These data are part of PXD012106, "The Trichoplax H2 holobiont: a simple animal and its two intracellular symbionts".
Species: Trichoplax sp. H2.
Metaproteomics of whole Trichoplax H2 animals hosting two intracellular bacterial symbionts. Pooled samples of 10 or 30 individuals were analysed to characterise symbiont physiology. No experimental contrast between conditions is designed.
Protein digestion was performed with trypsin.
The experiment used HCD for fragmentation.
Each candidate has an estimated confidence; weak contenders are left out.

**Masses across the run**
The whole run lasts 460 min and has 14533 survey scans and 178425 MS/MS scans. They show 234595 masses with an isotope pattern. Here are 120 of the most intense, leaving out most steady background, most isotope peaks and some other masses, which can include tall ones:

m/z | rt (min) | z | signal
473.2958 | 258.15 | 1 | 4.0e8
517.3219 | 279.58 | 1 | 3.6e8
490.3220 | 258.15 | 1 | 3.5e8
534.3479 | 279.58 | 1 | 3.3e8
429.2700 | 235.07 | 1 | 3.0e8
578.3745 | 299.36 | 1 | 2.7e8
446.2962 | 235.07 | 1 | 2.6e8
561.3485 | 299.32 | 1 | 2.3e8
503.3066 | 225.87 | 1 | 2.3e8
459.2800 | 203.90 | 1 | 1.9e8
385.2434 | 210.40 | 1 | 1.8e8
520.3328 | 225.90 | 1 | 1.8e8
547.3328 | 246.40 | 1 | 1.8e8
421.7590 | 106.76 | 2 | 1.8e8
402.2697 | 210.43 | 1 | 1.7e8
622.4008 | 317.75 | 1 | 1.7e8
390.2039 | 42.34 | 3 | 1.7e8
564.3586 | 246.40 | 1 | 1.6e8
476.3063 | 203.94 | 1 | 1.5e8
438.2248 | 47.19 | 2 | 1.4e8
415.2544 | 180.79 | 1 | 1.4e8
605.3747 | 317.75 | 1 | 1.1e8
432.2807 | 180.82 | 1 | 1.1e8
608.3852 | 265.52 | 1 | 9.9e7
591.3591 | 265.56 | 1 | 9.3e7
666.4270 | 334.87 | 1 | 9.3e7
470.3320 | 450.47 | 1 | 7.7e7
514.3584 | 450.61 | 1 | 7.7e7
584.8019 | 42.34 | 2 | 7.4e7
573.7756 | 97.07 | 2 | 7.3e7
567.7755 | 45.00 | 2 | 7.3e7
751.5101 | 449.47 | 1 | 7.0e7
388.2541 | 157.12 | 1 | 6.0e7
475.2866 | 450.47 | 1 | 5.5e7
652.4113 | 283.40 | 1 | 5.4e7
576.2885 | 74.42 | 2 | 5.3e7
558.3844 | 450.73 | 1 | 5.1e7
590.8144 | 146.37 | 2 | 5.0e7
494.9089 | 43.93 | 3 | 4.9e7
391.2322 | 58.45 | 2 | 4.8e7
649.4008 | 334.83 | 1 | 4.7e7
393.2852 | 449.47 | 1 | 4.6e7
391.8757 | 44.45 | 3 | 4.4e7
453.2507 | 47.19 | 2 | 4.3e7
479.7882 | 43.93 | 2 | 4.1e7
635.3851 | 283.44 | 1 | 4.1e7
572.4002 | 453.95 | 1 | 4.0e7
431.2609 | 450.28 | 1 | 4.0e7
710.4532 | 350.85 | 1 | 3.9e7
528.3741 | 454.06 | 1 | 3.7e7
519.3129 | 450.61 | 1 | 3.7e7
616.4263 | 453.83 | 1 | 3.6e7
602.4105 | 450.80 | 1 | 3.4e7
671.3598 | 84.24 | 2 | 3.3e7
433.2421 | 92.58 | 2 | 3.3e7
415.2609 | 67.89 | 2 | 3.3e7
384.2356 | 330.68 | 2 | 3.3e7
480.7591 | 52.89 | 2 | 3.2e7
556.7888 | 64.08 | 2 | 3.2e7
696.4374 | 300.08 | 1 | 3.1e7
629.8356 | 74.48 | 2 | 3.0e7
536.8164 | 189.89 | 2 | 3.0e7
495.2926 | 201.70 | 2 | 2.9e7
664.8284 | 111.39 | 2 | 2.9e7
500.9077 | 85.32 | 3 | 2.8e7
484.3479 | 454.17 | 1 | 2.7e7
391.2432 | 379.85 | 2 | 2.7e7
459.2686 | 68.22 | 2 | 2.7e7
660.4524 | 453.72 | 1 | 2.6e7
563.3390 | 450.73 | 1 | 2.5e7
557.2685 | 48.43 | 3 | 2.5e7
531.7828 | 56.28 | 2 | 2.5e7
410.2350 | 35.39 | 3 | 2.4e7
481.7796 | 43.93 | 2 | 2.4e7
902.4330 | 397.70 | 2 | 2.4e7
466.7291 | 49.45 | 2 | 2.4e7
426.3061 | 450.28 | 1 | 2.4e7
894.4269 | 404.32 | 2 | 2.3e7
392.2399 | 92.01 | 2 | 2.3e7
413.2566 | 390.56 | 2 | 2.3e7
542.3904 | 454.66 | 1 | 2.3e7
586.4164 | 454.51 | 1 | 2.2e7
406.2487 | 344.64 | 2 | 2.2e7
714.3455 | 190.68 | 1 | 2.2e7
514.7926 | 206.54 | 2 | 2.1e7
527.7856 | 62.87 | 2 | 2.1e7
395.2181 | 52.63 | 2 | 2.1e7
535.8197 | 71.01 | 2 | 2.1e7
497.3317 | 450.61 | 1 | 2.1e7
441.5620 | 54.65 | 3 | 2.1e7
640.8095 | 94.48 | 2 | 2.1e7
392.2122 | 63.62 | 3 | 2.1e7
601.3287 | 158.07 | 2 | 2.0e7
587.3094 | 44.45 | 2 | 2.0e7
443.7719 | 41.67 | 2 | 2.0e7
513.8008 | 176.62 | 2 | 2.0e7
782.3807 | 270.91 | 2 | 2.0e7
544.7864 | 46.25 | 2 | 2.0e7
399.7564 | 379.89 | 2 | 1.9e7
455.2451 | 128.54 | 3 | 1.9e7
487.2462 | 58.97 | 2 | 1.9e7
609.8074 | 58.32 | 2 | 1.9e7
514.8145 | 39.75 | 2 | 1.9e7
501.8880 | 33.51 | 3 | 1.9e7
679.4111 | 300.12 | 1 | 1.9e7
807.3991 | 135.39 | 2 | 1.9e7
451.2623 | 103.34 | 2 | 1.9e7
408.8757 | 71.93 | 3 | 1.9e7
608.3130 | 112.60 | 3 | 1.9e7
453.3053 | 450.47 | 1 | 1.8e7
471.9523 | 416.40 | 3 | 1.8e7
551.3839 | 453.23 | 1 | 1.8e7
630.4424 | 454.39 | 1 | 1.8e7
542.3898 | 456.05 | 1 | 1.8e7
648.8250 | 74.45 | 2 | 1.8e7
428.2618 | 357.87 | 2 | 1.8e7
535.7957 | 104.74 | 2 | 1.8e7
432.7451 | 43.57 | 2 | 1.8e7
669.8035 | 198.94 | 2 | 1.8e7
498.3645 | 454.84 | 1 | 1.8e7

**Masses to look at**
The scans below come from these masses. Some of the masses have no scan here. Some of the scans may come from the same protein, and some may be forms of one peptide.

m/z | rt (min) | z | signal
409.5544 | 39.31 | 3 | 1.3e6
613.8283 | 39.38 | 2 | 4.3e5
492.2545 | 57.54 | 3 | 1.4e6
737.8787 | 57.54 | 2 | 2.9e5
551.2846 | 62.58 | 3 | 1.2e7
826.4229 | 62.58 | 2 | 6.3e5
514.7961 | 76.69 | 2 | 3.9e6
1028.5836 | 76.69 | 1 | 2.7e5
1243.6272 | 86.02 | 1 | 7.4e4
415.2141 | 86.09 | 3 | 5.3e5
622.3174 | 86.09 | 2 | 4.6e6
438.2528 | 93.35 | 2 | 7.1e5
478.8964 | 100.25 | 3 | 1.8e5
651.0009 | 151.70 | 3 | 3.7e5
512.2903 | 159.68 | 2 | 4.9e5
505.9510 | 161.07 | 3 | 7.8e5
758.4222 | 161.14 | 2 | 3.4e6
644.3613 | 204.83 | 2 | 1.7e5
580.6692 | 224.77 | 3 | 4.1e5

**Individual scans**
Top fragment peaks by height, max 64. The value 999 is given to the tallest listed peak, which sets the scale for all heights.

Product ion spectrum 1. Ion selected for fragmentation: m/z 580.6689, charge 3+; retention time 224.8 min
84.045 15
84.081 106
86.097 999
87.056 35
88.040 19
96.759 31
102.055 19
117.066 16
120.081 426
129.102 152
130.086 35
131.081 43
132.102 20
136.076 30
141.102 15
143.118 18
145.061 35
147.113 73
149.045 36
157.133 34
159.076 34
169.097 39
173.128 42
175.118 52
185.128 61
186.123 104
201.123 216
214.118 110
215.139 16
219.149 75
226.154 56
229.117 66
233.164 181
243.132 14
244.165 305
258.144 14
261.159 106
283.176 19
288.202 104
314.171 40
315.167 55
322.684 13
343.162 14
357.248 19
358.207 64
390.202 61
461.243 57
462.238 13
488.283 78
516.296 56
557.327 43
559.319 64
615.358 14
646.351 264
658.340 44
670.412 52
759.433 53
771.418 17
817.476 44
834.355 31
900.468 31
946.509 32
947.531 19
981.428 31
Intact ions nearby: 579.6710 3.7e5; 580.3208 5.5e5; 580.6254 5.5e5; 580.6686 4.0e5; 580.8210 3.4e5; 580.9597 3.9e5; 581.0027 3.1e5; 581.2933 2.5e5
Best candidate: SGLNSIVVEEIKIPNK - 90%
Assigned peaks:
86.097  immonium L/I
129.102  y1-H2O
84.081  immonium K-NH3
147.113  y1
358.207  y3
315.167  internal-LNS
131.081  y2++
87.056  immonium N
145.061  b2
130.086  y1-NH3
102.055  immonium E
117.066  a2
84.045  immonium E-H2O
258.144  b3
Further peaks fit a co-eluting peptide: GGVEFIEAIPK (2+, m/z 580.32): b3 214.118, y2 244.165, b4 343.162, y3 357.248, y5 557.327, y6 670.412, y7 817.476

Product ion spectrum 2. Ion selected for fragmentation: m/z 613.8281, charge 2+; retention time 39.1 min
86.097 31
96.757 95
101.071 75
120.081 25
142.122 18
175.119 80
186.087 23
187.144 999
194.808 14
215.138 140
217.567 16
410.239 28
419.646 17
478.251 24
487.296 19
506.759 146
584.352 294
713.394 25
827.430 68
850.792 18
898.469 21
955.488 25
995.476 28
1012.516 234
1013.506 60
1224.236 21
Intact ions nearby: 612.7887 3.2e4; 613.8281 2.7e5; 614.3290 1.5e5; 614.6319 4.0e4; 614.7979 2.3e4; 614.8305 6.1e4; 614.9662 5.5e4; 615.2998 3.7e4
Best candidate: TIGGANEPPSKR - 99%
Assigned peaks:
187.144  a2
584.352  y5
1012.516  y10
506.759  y10++
215.138  b2
175.119  y1
827.430  y7
86.097  immonium L/I
995.476  y10-NH3
410.239  internal-PPSK
713.394  y6
955.488  y9
478.251  y9++
186.087  internal-AN
898.469  y8
487.296  y4

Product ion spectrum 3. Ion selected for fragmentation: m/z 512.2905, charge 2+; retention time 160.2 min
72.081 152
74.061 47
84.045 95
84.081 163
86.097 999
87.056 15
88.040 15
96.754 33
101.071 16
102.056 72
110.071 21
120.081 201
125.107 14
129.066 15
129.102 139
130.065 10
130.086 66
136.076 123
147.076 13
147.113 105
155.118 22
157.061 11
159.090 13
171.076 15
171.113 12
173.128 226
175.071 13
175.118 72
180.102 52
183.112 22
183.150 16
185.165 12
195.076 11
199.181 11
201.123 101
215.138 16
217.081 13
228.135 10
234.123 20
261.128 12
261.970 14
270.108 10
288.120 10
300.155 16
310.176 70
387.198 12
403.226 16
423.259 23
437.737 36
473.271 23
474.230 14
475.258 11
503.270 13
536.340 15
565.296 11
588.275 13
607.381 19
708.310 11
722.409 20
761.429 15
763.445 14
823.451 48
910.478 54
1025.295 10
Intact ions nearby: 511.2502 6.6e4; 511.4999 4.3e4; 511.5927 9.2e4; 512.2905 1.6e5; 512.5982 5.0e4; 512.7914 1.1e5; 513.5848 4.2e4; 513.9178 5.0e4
Best candidate: LSTDALLYK - 99%
Assigned peaks:
86.097  immonium L/I
173.128  a2
84.081  immonium K-NH3
129.102  y1-H2O
136.076  immonium Y
147.113  y1
201.123  b2
310.176  y2
130.086  y1-NH3
823.451  y7
74.061  immonium T
423.259  y3
183.112  b2-H2O
722.409  y6
607.381  y5
403.226  y7-H2O++
300.155  internal-DAL
536.340  y4
88.040  immonium D
217.081  internal-TD
270.108  internal-TDA-H2O
288.120  internal-TDA

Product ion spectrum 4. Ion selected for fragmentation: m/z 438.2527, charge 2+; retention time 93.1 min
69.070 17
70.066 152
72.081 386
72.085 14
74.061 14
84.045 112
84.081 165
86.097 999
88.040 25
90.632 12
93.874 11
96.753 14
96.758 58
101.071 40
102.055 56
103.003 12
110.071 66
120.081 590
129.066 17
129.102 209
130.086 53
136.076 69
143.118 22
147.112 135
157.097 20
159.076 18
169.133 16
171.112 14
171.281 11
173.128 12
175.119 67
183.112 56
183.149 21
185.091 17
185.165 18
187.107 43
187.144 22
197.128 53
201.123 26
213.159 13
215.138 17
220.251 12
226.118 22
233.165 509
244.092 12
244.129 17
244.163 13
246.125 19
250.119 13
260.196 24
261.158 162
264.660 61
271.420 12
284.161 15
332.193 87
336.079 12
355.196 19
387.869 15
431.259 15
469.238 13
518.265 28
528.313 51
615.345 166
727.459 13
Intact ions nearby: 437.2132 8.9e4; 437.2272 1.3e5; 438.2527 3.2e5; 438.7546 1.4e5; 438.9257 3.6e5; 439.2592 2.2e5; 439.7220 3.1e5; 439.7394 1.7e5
Best candidate: FISPVANK - 99%
Assigned peaks:
86.097  immonium L/I
120.081  immonium F
233.165  a2
72.081  immonium V
129.102  y1-H2O
615.345  b6
84.081  immonium K-NH3
261.158  b2
70.066  immonium P
147.112  y1
332.193  y3
264.660  y5++
183.112  internal-IS-H2O
130.086  y1-NH3
197.128  internal-PV
528.313  y5
201.123  internal-IS
143.118  internal-VA-CO
157.097  internal-SP-CO
355.196  internal-SPVA
244.129  y2-NH3
185.091  internal-SP
169.133  internal-PV-CO
284.161  internal-SPV
431.259  y4
171.112  internal-VA
173.128  internal-IS-CO

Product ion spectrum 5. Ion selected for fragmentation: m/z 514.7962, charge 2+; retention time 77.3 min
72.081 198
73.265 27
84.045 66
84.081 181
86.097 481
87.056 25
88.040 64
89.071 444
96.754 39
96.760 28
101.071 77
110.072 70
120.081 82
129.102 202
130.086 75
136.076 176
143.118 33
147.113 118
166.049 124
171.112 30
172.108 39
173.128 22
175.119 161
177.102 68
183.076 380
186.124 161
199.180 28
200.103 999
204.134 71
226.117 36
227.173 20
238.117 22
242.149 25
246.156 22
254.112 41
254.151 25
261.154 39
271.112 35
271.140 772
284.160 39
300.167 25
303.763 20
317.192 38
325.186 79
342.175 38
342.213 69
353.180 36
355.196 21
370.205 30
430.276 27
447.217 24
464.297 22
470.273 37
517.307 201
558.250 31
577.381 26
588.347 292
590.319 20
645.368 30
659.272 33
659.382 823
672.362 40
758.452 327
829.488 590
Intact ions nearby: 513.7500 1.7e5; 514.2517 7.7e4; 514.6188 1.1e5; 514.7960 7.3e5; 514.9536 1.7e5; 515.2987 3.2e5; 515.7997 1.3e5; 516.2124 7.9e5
Best candidate: AQAVAASIAAR - 99%
Assigned peaks:
200.103  b2
659.382  y7
271.140  b3
829.488  y9
86.097  immonium L/I
183.076  b2-NH3
758.452  y8
588.347  y6
517.307  y5
72.081  immonium V
175.119  y1
101.071  immonium Q
342.213  a4
84.045  immonium Q-NH3
254.112  b3-NH3
172.108  a2
317.192  y3
470.273  y10-H2O++
353.180  b4-NH3
143.118  internal-AV-CO
171.112  internal-AV
370.205  b4
430.276  y4
242.149  internal-AVA
300.167  y3-NH3
246.156  y2

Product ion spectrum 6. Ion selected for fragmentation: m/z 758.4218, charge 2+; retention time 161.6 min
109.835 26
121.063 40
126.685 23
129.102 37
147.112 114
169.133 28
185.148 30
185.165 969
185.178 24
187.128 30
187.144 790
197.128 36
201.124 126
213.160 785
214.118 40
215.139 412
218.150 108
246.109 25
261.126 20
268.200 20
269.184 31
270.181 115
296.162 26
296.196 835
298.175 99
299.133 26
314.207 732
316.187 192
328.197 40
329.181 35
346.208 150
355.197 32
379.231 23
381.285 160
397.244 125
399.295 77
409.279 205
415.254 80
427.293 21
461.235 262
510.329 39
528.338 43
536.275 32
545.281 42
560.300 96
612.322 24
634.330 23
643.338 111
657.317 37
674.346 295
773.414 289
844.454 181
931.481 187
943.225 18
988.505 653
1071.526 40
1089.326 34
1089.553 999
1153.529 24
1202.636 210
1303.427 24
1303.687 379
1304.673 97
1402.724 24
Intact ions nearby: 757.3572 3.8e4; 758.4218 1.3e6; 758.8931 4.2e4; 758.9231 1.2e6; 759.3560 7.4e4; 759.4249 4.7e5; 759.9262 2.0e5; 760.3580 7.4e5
Best candidate: IVTITGSAVNVDQAK - 99%
Assigned peaks:
1089.553  y11
185.165  a2
296.196  b3-H2O
187.144  internal-TI-CO
213.160  b2
314.207  b3
988.505  y10
215.139  internal-TI
1303.687  y13
674.346  y6
773.414  y7
461.235  y4
1202.636  y12
409.279  b4-H2O
316.187  internal-TIT
931.481  y9
844.454  y8
346.208  y3
201.124  y2-NH3
147.112  y1
643.338  y13-H2O++
218.150  y2
298.175  internal-TIT-H2O
560.300  y5
415.254  internal-VTIT
399.295  a4
528.338  b5
545.281  y11++
328.197  y3-H2O
214.118  internal-VN
510.329  b5-H2O
129.102  y1-H2O
657.317  y6-NH3
197.128  internal-TI-H2O
329.181  y3-NH3
536.275  y11-H2O++
246.109  internal-TGS
427.293  b4

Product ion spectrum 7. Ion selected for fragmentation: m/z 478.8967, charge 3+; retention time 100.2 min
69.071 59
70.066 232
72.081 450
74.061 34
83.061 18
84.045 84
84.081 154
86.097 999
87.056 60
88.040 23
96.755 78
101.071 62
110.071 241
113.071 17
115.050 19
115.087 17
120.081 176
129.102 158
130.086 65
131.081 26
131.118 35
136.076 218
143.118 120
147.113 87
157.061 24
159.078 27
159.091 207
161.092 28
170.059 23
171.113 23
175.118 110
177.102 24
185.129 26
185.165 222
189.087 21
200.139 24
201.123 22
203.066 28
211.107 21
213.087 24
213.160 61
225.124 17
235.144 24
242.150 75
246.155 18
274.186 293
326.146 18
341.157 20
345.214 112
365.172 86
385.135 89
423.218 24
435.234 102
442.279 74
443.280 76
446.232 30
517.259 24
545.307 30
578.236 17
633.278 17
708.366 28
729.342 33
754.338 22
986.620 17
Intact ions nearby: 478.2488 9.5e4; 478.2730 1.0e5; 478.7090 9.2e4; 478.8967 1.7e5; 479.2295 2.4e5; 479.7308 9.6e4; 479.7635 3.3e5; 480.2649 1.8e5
Best candidate: QSWSTHYVGDVR - 99%
Assigned peaks:
72.081  immonium V
274.186  y2
110.071  immonium H
136.076  immonium Y
159.091  immonium W
175.118  y1
84.045  immonium Q-NH3
101.071  a1
74.061  immonium T
545.307  y5
446.232  y4
708.366  y6
517.259  y9++
423.218  y7++
88.040  immonium D
326.146  internal-STH

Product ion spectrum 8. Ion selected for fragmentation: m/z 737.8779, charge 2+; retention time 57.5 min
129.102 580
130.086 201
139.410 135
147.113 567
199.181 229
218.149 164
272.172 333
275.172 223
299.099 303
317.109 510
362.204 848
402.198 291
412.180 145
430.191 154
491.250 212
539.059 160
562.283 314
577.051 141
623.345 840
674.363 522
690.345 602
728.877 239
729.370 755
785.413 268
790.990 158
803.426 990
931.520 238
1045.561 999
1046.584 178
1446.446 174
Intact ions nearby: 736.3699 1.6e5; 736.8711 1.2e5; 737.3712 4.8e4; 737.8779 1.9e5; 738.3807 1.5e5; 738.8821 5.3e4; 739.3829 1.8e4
Best candidate: GGDSINKLQAESGAK - 99%
Assigned peaks:
1045.561  y10
803.426  y8
362.204  y4
623.345  y12++
729.370  prec-NH3++
690.345  y7
129.102  y1-H2O
147.113  y1
317.109  b4
562.283  y6
299.099  b4-H2O
402.198  a5
785.413  b8
728.877  prec-H2O++
931.520  y9
275.172  y3
491.250  y5
130.086  y1-NH3
218.149  y2
430.191  b5
412.180  b5-H2O

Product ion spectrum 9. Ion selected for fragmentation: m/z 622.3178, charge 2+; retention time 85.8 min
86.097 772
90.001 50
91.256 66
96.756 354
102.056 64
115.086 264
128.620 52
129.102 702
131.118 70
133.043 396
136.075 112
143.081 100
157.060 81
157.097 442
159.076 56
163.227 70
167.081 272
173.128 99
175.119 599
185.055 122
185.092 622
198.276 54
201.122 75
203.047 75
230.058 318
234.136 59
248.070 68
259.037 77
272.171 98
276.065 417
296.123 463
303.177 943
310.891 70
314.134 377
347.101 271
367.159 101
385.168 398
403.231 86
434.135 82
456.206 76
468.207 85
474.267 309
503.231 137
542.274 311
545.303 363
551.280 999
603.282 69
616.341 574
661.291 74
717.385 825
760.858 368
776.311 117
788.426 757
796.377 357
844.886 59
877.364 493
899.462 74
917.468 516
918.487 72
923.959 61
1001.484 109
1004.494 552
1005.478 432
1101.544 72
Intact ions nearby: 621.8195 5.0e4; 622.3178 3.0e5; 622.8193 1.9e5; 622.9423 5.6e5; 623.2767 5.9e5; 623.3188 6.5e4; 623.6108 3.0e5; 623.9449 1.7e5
Best candidate: AAPSEATAAAIDR - 99%
Assigned peaks:
551.280  y11++
717.385  y7
86.097  immonium L/I
788.426  y8
185.092  internal-PS
175.119  y1
616.341  y6
1004.494  y10
917.468  y9
296.123  internal-PSE-H2O
157.097  internal-PS-CO
385.168  internal-APSE
314.134  internal-PSE
545.303  y5
542.274  y11-H2O++
474.267  y4
167.081  internal-PS-H2O
115.086  a2
143.081  b2
403.231  y3
456.206  b5
899.462  y9-H2O
1101.544  y11
102.056  immonium E
Further peaks fit a co-eluting peptide: C[Carbamidomethyl]DASLDSIKTDNEDQR (3+, m/z 622.94): b2 276.065, y2 303.177, b3 347.101, b4 434.135, y5 661.291, y6 776.311, y7 877.364

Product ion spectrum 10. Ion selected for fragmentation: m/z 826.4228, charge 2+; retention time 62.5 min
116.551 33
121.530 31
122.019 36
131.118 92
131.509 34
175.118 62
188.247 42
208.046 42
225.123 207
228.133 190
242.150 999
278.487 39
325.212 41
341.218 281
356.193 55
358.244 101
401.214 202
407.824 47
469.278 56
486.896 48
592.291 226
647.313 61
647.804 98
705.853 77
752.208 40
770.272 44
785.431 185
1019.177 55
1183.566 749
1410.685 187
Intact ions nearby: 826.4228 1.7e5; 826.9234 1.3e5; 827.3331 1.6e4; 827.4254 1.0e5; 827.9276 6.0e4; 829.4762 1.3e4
Best candidate: IQVQPDADAQGKPER - 90%
Assigned peaks:
242.150  b2
1183.566  y11
341.218  b3
592.291  y11++
225.123  b2-NH3
401.214  y3
228.133  internal-QV
1410.685  y13
785.431  y7
647.804  y12-NH3++
705.853  y13++
175.118  y1
647.313  y12-H2O++
469.278  b4
356.193  internal-QVQ

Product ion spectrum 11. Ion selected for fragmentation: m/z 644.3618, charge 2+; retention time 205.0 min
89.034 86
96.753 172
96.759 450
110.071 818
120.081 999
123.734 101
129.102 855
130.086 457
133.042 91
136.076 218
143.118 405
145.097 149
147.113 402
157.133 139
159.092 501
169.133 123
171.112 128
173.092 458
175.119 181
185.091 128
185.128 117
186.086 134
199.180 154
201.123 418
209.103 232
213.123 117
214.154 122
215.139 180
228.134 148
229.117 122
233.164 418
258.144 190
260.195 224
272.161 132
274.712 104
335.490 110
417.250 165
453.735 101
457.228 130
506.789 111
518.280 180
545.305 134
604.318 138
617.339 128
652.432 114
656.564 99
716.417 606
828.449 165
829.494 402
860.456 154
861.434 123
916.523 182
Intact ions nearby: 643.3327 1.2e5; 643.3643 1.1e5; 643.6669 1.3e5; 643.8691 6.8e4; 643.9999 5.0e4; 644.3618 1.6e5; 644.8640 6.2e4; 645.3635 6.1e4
Best candidate: SGLNSIVVEEIK - 99%
Assigned peaks:
129.102  y1-H2O
716.417  y6
130.086  y1-NH3
147.113  y1
829.494  y7
260.195  y2
258.144  b3
916.523  y8
518.280  y4
457.228  internal-VVEE
617.339  y5
506.789  y9-H2O++

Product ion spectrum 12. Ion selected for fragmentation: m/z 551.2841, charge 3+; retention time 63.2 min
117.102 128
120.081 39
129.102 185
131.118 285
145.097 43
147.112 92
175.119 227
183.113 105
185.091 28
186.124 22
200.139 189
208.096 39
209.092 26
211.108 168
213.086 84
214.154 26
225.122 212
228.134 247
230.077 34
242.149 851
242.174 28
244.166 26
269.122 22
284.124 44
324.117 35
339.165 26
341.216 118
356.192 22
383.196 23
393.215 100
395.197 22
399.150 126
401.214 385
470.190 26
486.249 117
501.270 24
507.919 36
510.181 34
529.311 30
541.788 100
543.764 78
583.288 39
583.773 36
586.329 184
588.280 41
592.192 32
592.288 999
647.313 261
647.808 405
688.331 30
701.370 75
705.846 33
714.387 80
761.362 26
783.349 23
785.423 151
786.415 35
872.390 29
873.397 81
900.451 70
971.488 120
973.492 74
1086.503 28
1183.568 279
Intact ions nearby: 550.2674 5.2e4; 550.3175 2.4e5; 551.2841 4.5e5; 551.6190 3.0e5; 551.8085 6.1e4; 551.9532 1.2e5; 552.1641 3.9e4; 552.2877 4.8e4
Same neutral mass as scan 10, at another charge. The peaks in common include that scan's b2, b3, y1, y3, y7, y11, y11++ and y13++.
Best candidate: IQVQPDADAQGKPER - 99%
Assigned peaks:
592.288  y11++
242.149  b2
647.808  y12-NH3++
401.214  y3
1183.568  y11
647.313  y12-H2O++
228.134  internal-QV
175.119  y1
225.122  b2-NH3
200.139  internal-QV-CO
586.329  y5
785.423  y7
399.150  internal-PDAD
971.488  y9
341.216  b3
486.249  y9++
393.215  y7++
213.086  internal-PD
714.387  y6
543.764  y10++
900.451  y8
284.124  internal-PDA
583.288  y11-H2O++
583.773  y11-NH3++
705.846  y13++
529.311  y4
1086.503  y10
185.091  internal-PD-CO
470.190  internal-PDADA
761.362  y14-NH3++
214.154  a2
186.124  internal-GK
356.192  internal-QVQ

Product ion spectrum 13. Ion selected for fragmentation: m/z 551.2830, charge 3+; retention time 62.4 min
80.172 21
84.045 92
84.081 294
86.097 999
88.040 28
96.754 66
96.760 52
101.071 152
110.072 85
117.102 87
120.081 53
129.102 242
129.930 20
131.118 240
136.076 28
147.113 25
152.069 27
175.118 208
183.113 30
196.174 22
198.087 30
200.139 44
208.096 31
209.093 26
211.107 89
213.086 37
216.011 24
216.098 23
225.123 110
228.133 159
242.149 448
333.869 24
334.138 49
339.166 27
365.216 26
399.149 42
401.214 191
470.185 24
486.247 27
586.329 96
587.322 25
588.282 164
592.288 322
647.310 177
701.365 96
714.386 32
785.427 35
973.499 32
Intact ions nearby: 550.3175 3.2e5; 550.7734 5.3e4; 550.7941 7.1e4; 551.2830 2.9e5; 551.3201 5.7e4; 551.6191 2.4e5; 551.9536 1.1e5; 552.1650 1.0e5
The same precursor as scan 12. Shared peaks include that scan's b2, y1, y3, y5, y6, y7, y9++ and y11++.
Best candidate: IQVQPDADAQGKPER - 99%
Assigned peaks:
86.097  immonium L/I
242.149  b2
592.288  y11++
84.081  immonium K-NH3
175.118  y1
401.214  y3
647.310  y12-H2O++
228.133  internal-QV
101.071  immonium Q
225.123  b2-NH3
586.329  y5
84.045  immonium E-H2O
200.139  internal-QV-CO
399.149  internal-PDAD
213.086  internal-PD
785.427  y7
714.386  y6
88.040  immonium D
486.247  y9++
470.185  internal-PDADA

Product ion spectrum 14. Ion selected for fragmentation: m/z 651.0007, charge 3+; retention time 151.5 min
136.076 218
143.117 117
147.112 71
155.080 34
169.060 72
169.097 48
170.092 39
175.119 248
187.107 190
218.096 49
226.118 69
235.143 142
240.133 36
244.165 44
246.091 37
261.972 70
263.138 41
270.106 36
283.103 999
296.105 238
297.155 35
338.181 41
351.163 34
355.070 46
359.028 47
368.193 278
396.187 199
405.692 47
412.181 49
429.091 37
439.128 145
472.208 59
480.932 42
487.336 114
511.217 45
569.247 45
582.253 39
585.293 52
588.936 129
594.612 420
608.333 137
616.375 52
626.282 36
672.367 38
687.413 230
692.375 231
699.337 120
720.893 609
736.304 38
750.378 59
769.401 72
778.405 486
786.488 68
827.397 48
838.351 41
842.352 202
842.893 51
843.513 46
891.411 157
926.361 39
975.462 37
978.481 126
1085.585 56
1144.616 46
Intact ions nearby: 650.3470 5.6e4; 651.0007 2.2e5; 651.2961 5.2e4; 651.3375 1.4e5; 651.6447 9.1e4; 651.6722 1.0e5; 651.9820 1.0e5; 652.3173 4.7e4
Best candidate: [Gln->pyro-Glu]-QGNLDGPAADDKVAEAIKR - 99%
Assigned peaks:
283.103  b3
720.893  y14++
778.405  y15++
368.193  a4
175.119  y1
692.375  y13++
687.413  y6
396.187  b4
608.333  y11++
487.336  y4
169.060  b2
769.401  y15-H2O++
226.118  internal-GPA
786.488  y7
616.375  y5
169.097  internal-PA
1144.616  y10
511.217  b5
270.106  internal-DGP
240.133  internal-PAA
297.155  internal-GPAA
155.080  internal-GP

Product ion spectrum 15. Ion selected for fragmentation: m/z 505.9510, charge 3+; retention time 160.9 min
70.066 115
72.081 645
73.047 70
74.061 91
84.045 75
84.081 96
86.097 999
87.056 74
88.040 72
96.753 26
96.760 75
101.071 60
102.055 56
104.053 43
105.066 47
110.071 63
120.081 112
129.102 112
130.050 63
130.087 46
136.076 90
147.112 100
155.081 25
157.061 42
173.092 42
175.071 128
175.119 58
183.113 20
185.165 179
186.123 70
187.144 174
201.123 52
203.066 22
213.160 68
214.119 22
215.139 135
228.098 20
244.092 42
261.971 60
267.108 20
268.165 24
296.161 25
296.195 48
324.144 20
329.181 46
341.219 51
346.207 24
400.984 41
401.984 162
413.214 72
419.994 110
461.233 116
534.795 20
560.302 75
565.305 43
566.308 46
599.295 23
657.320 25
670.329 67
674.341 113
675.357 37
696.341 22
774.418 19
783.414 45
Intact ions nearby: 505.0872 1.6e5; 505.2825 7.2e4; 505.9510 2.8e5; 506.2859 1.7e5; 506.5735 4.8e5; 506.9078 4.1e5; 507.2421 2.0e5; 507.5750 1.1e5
Same neutral mass as scan 6, in a different charge state. Shared peaks include that scan's b2, y1, y3, y4, y5 and y6.
Best candidate: IVTITGSAVNVDQAK - 90%
Assigned peaks:
86.097  immonium L/I
72.081  immonium V
185.165  a2
187.144  internal-TI-CO
215.139  internal-TI
461.233  y4
674.341  y6
129.102  y1-H2O
147.112  y1
84.081  immonium K-NH3
74.061  y1++
84.045  immonium Q-NH3
560.302  y5
87.056  immonium N
88.040  immonium D
186.123  internal-VN-CO
213.160  b2
101.071  immonium Q
201.123  y2-NH3
296.195  b3-H2O
130.087  y1-NH3
329.181  y3-NH3
244.092  internal-DQ
657.320  y6-NH3
346.207  y3
214.119  internal-VN
Further peaks fit a co-eluting peptide: DSSC[Carbamidomethyl]ATLLAWHEK (3+, m/z 506.57): b2 203.066, y3 413.214, y4 599.295, y5 670.329, y6 783.414

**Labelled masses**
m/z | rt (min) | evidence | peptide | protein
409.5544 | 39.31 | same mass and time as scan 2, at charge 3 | TIGGANEPPSKR | K Homology domain-containing protein (B3RP85)
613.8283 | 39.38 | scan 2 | TIGGANEPPSKR | K Homology domain-containing protein (B3RP85)
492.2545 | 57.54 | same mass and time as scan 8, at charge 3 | GGDSINKLQAESGAK | K Homology domain-containing protein (B3RP85)
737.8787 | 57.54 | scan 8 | GGDSINKLQAESGAK | K Homology domain-containing protein (B3RP85)
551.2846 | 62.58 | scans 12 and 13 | IQVQPDADAQGKPER | K Homology domain-containing protein (B3RP85)
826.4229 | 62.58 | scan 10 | IQVQPDADAQGKPER | K Homology domain-containing protein (B3RP85)
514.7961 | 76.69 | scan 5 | AQAVAASIAAR | K Homology domain-containing protein (B3RP85)
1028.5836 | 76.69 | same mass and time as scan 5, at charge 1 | AQAVAASIAAR | K Homology domain-containing protein (B3RP85)
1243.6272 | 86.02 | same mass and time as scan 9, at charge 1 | AAPSEATAAAIDR | K Homology domain-containing protein (B3RP85)
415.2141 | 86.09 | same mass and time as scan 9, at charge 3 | AAPSEATAAAIDR | K Homology domain-containing protein (B3RP85)
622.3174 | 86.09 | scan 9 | AAPSEATAAAIDR | K Homology domain-containing protein (B3RP85)
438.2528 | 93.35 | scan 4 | FISPVANK | FAD/NAD(P)-binding domain-containing protein (B3S8E6)
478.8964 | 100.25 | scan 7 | QSWSTHYVGDVR | FAD/NAD(P)-binding domain-containing protein (B3S8E6)
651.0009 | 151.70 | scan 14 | [Gln->pyro-Glu]-QGNLDGPAADDKVAEAIKR | K Homology domain-containing protein (B3RP85)
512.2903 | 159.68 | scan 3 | LSTDALLYK | FAD/NAD(P)-binding domain-containing protein (B3S8E6)
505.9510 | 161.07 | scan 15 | IVTITGSAVNVDQAK | K Homology domain-containing protein (B3RP85)
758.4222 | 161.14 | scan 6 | IVTITGSAVNVDQAK | K Homology domain-containing protein (B3RP85)
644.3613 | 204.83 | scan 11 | SGLNSIVVEEIK | K Homology domain-containing protein (B3RP85)
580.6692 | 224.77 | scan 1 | SGLNSIVVEEIKIPNK | K Homology domain-containing protein (B3RP85)

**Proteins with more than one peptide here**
- Scans 1, 2, 5, 6, 8, 9, 10, 11, 12, 13, 14 and 15: 9 peptides of K Homology domain-containing protein (TRIADDRAFT_53440, B3RP85, Trichoplax adhaerens). These scans cover residues 10-28, 69-120 and 129-173 of its 634 residues.
- Scans 3, 4 and 7: 3 peptides of FAD/NAD(P)-binding domain-containing protein (TRIADDRAFT_64282, B3S8E6, Trichoplax adhaerens). These scans cover residues 207-214, 225-236 and 393-401 of its 591 residues.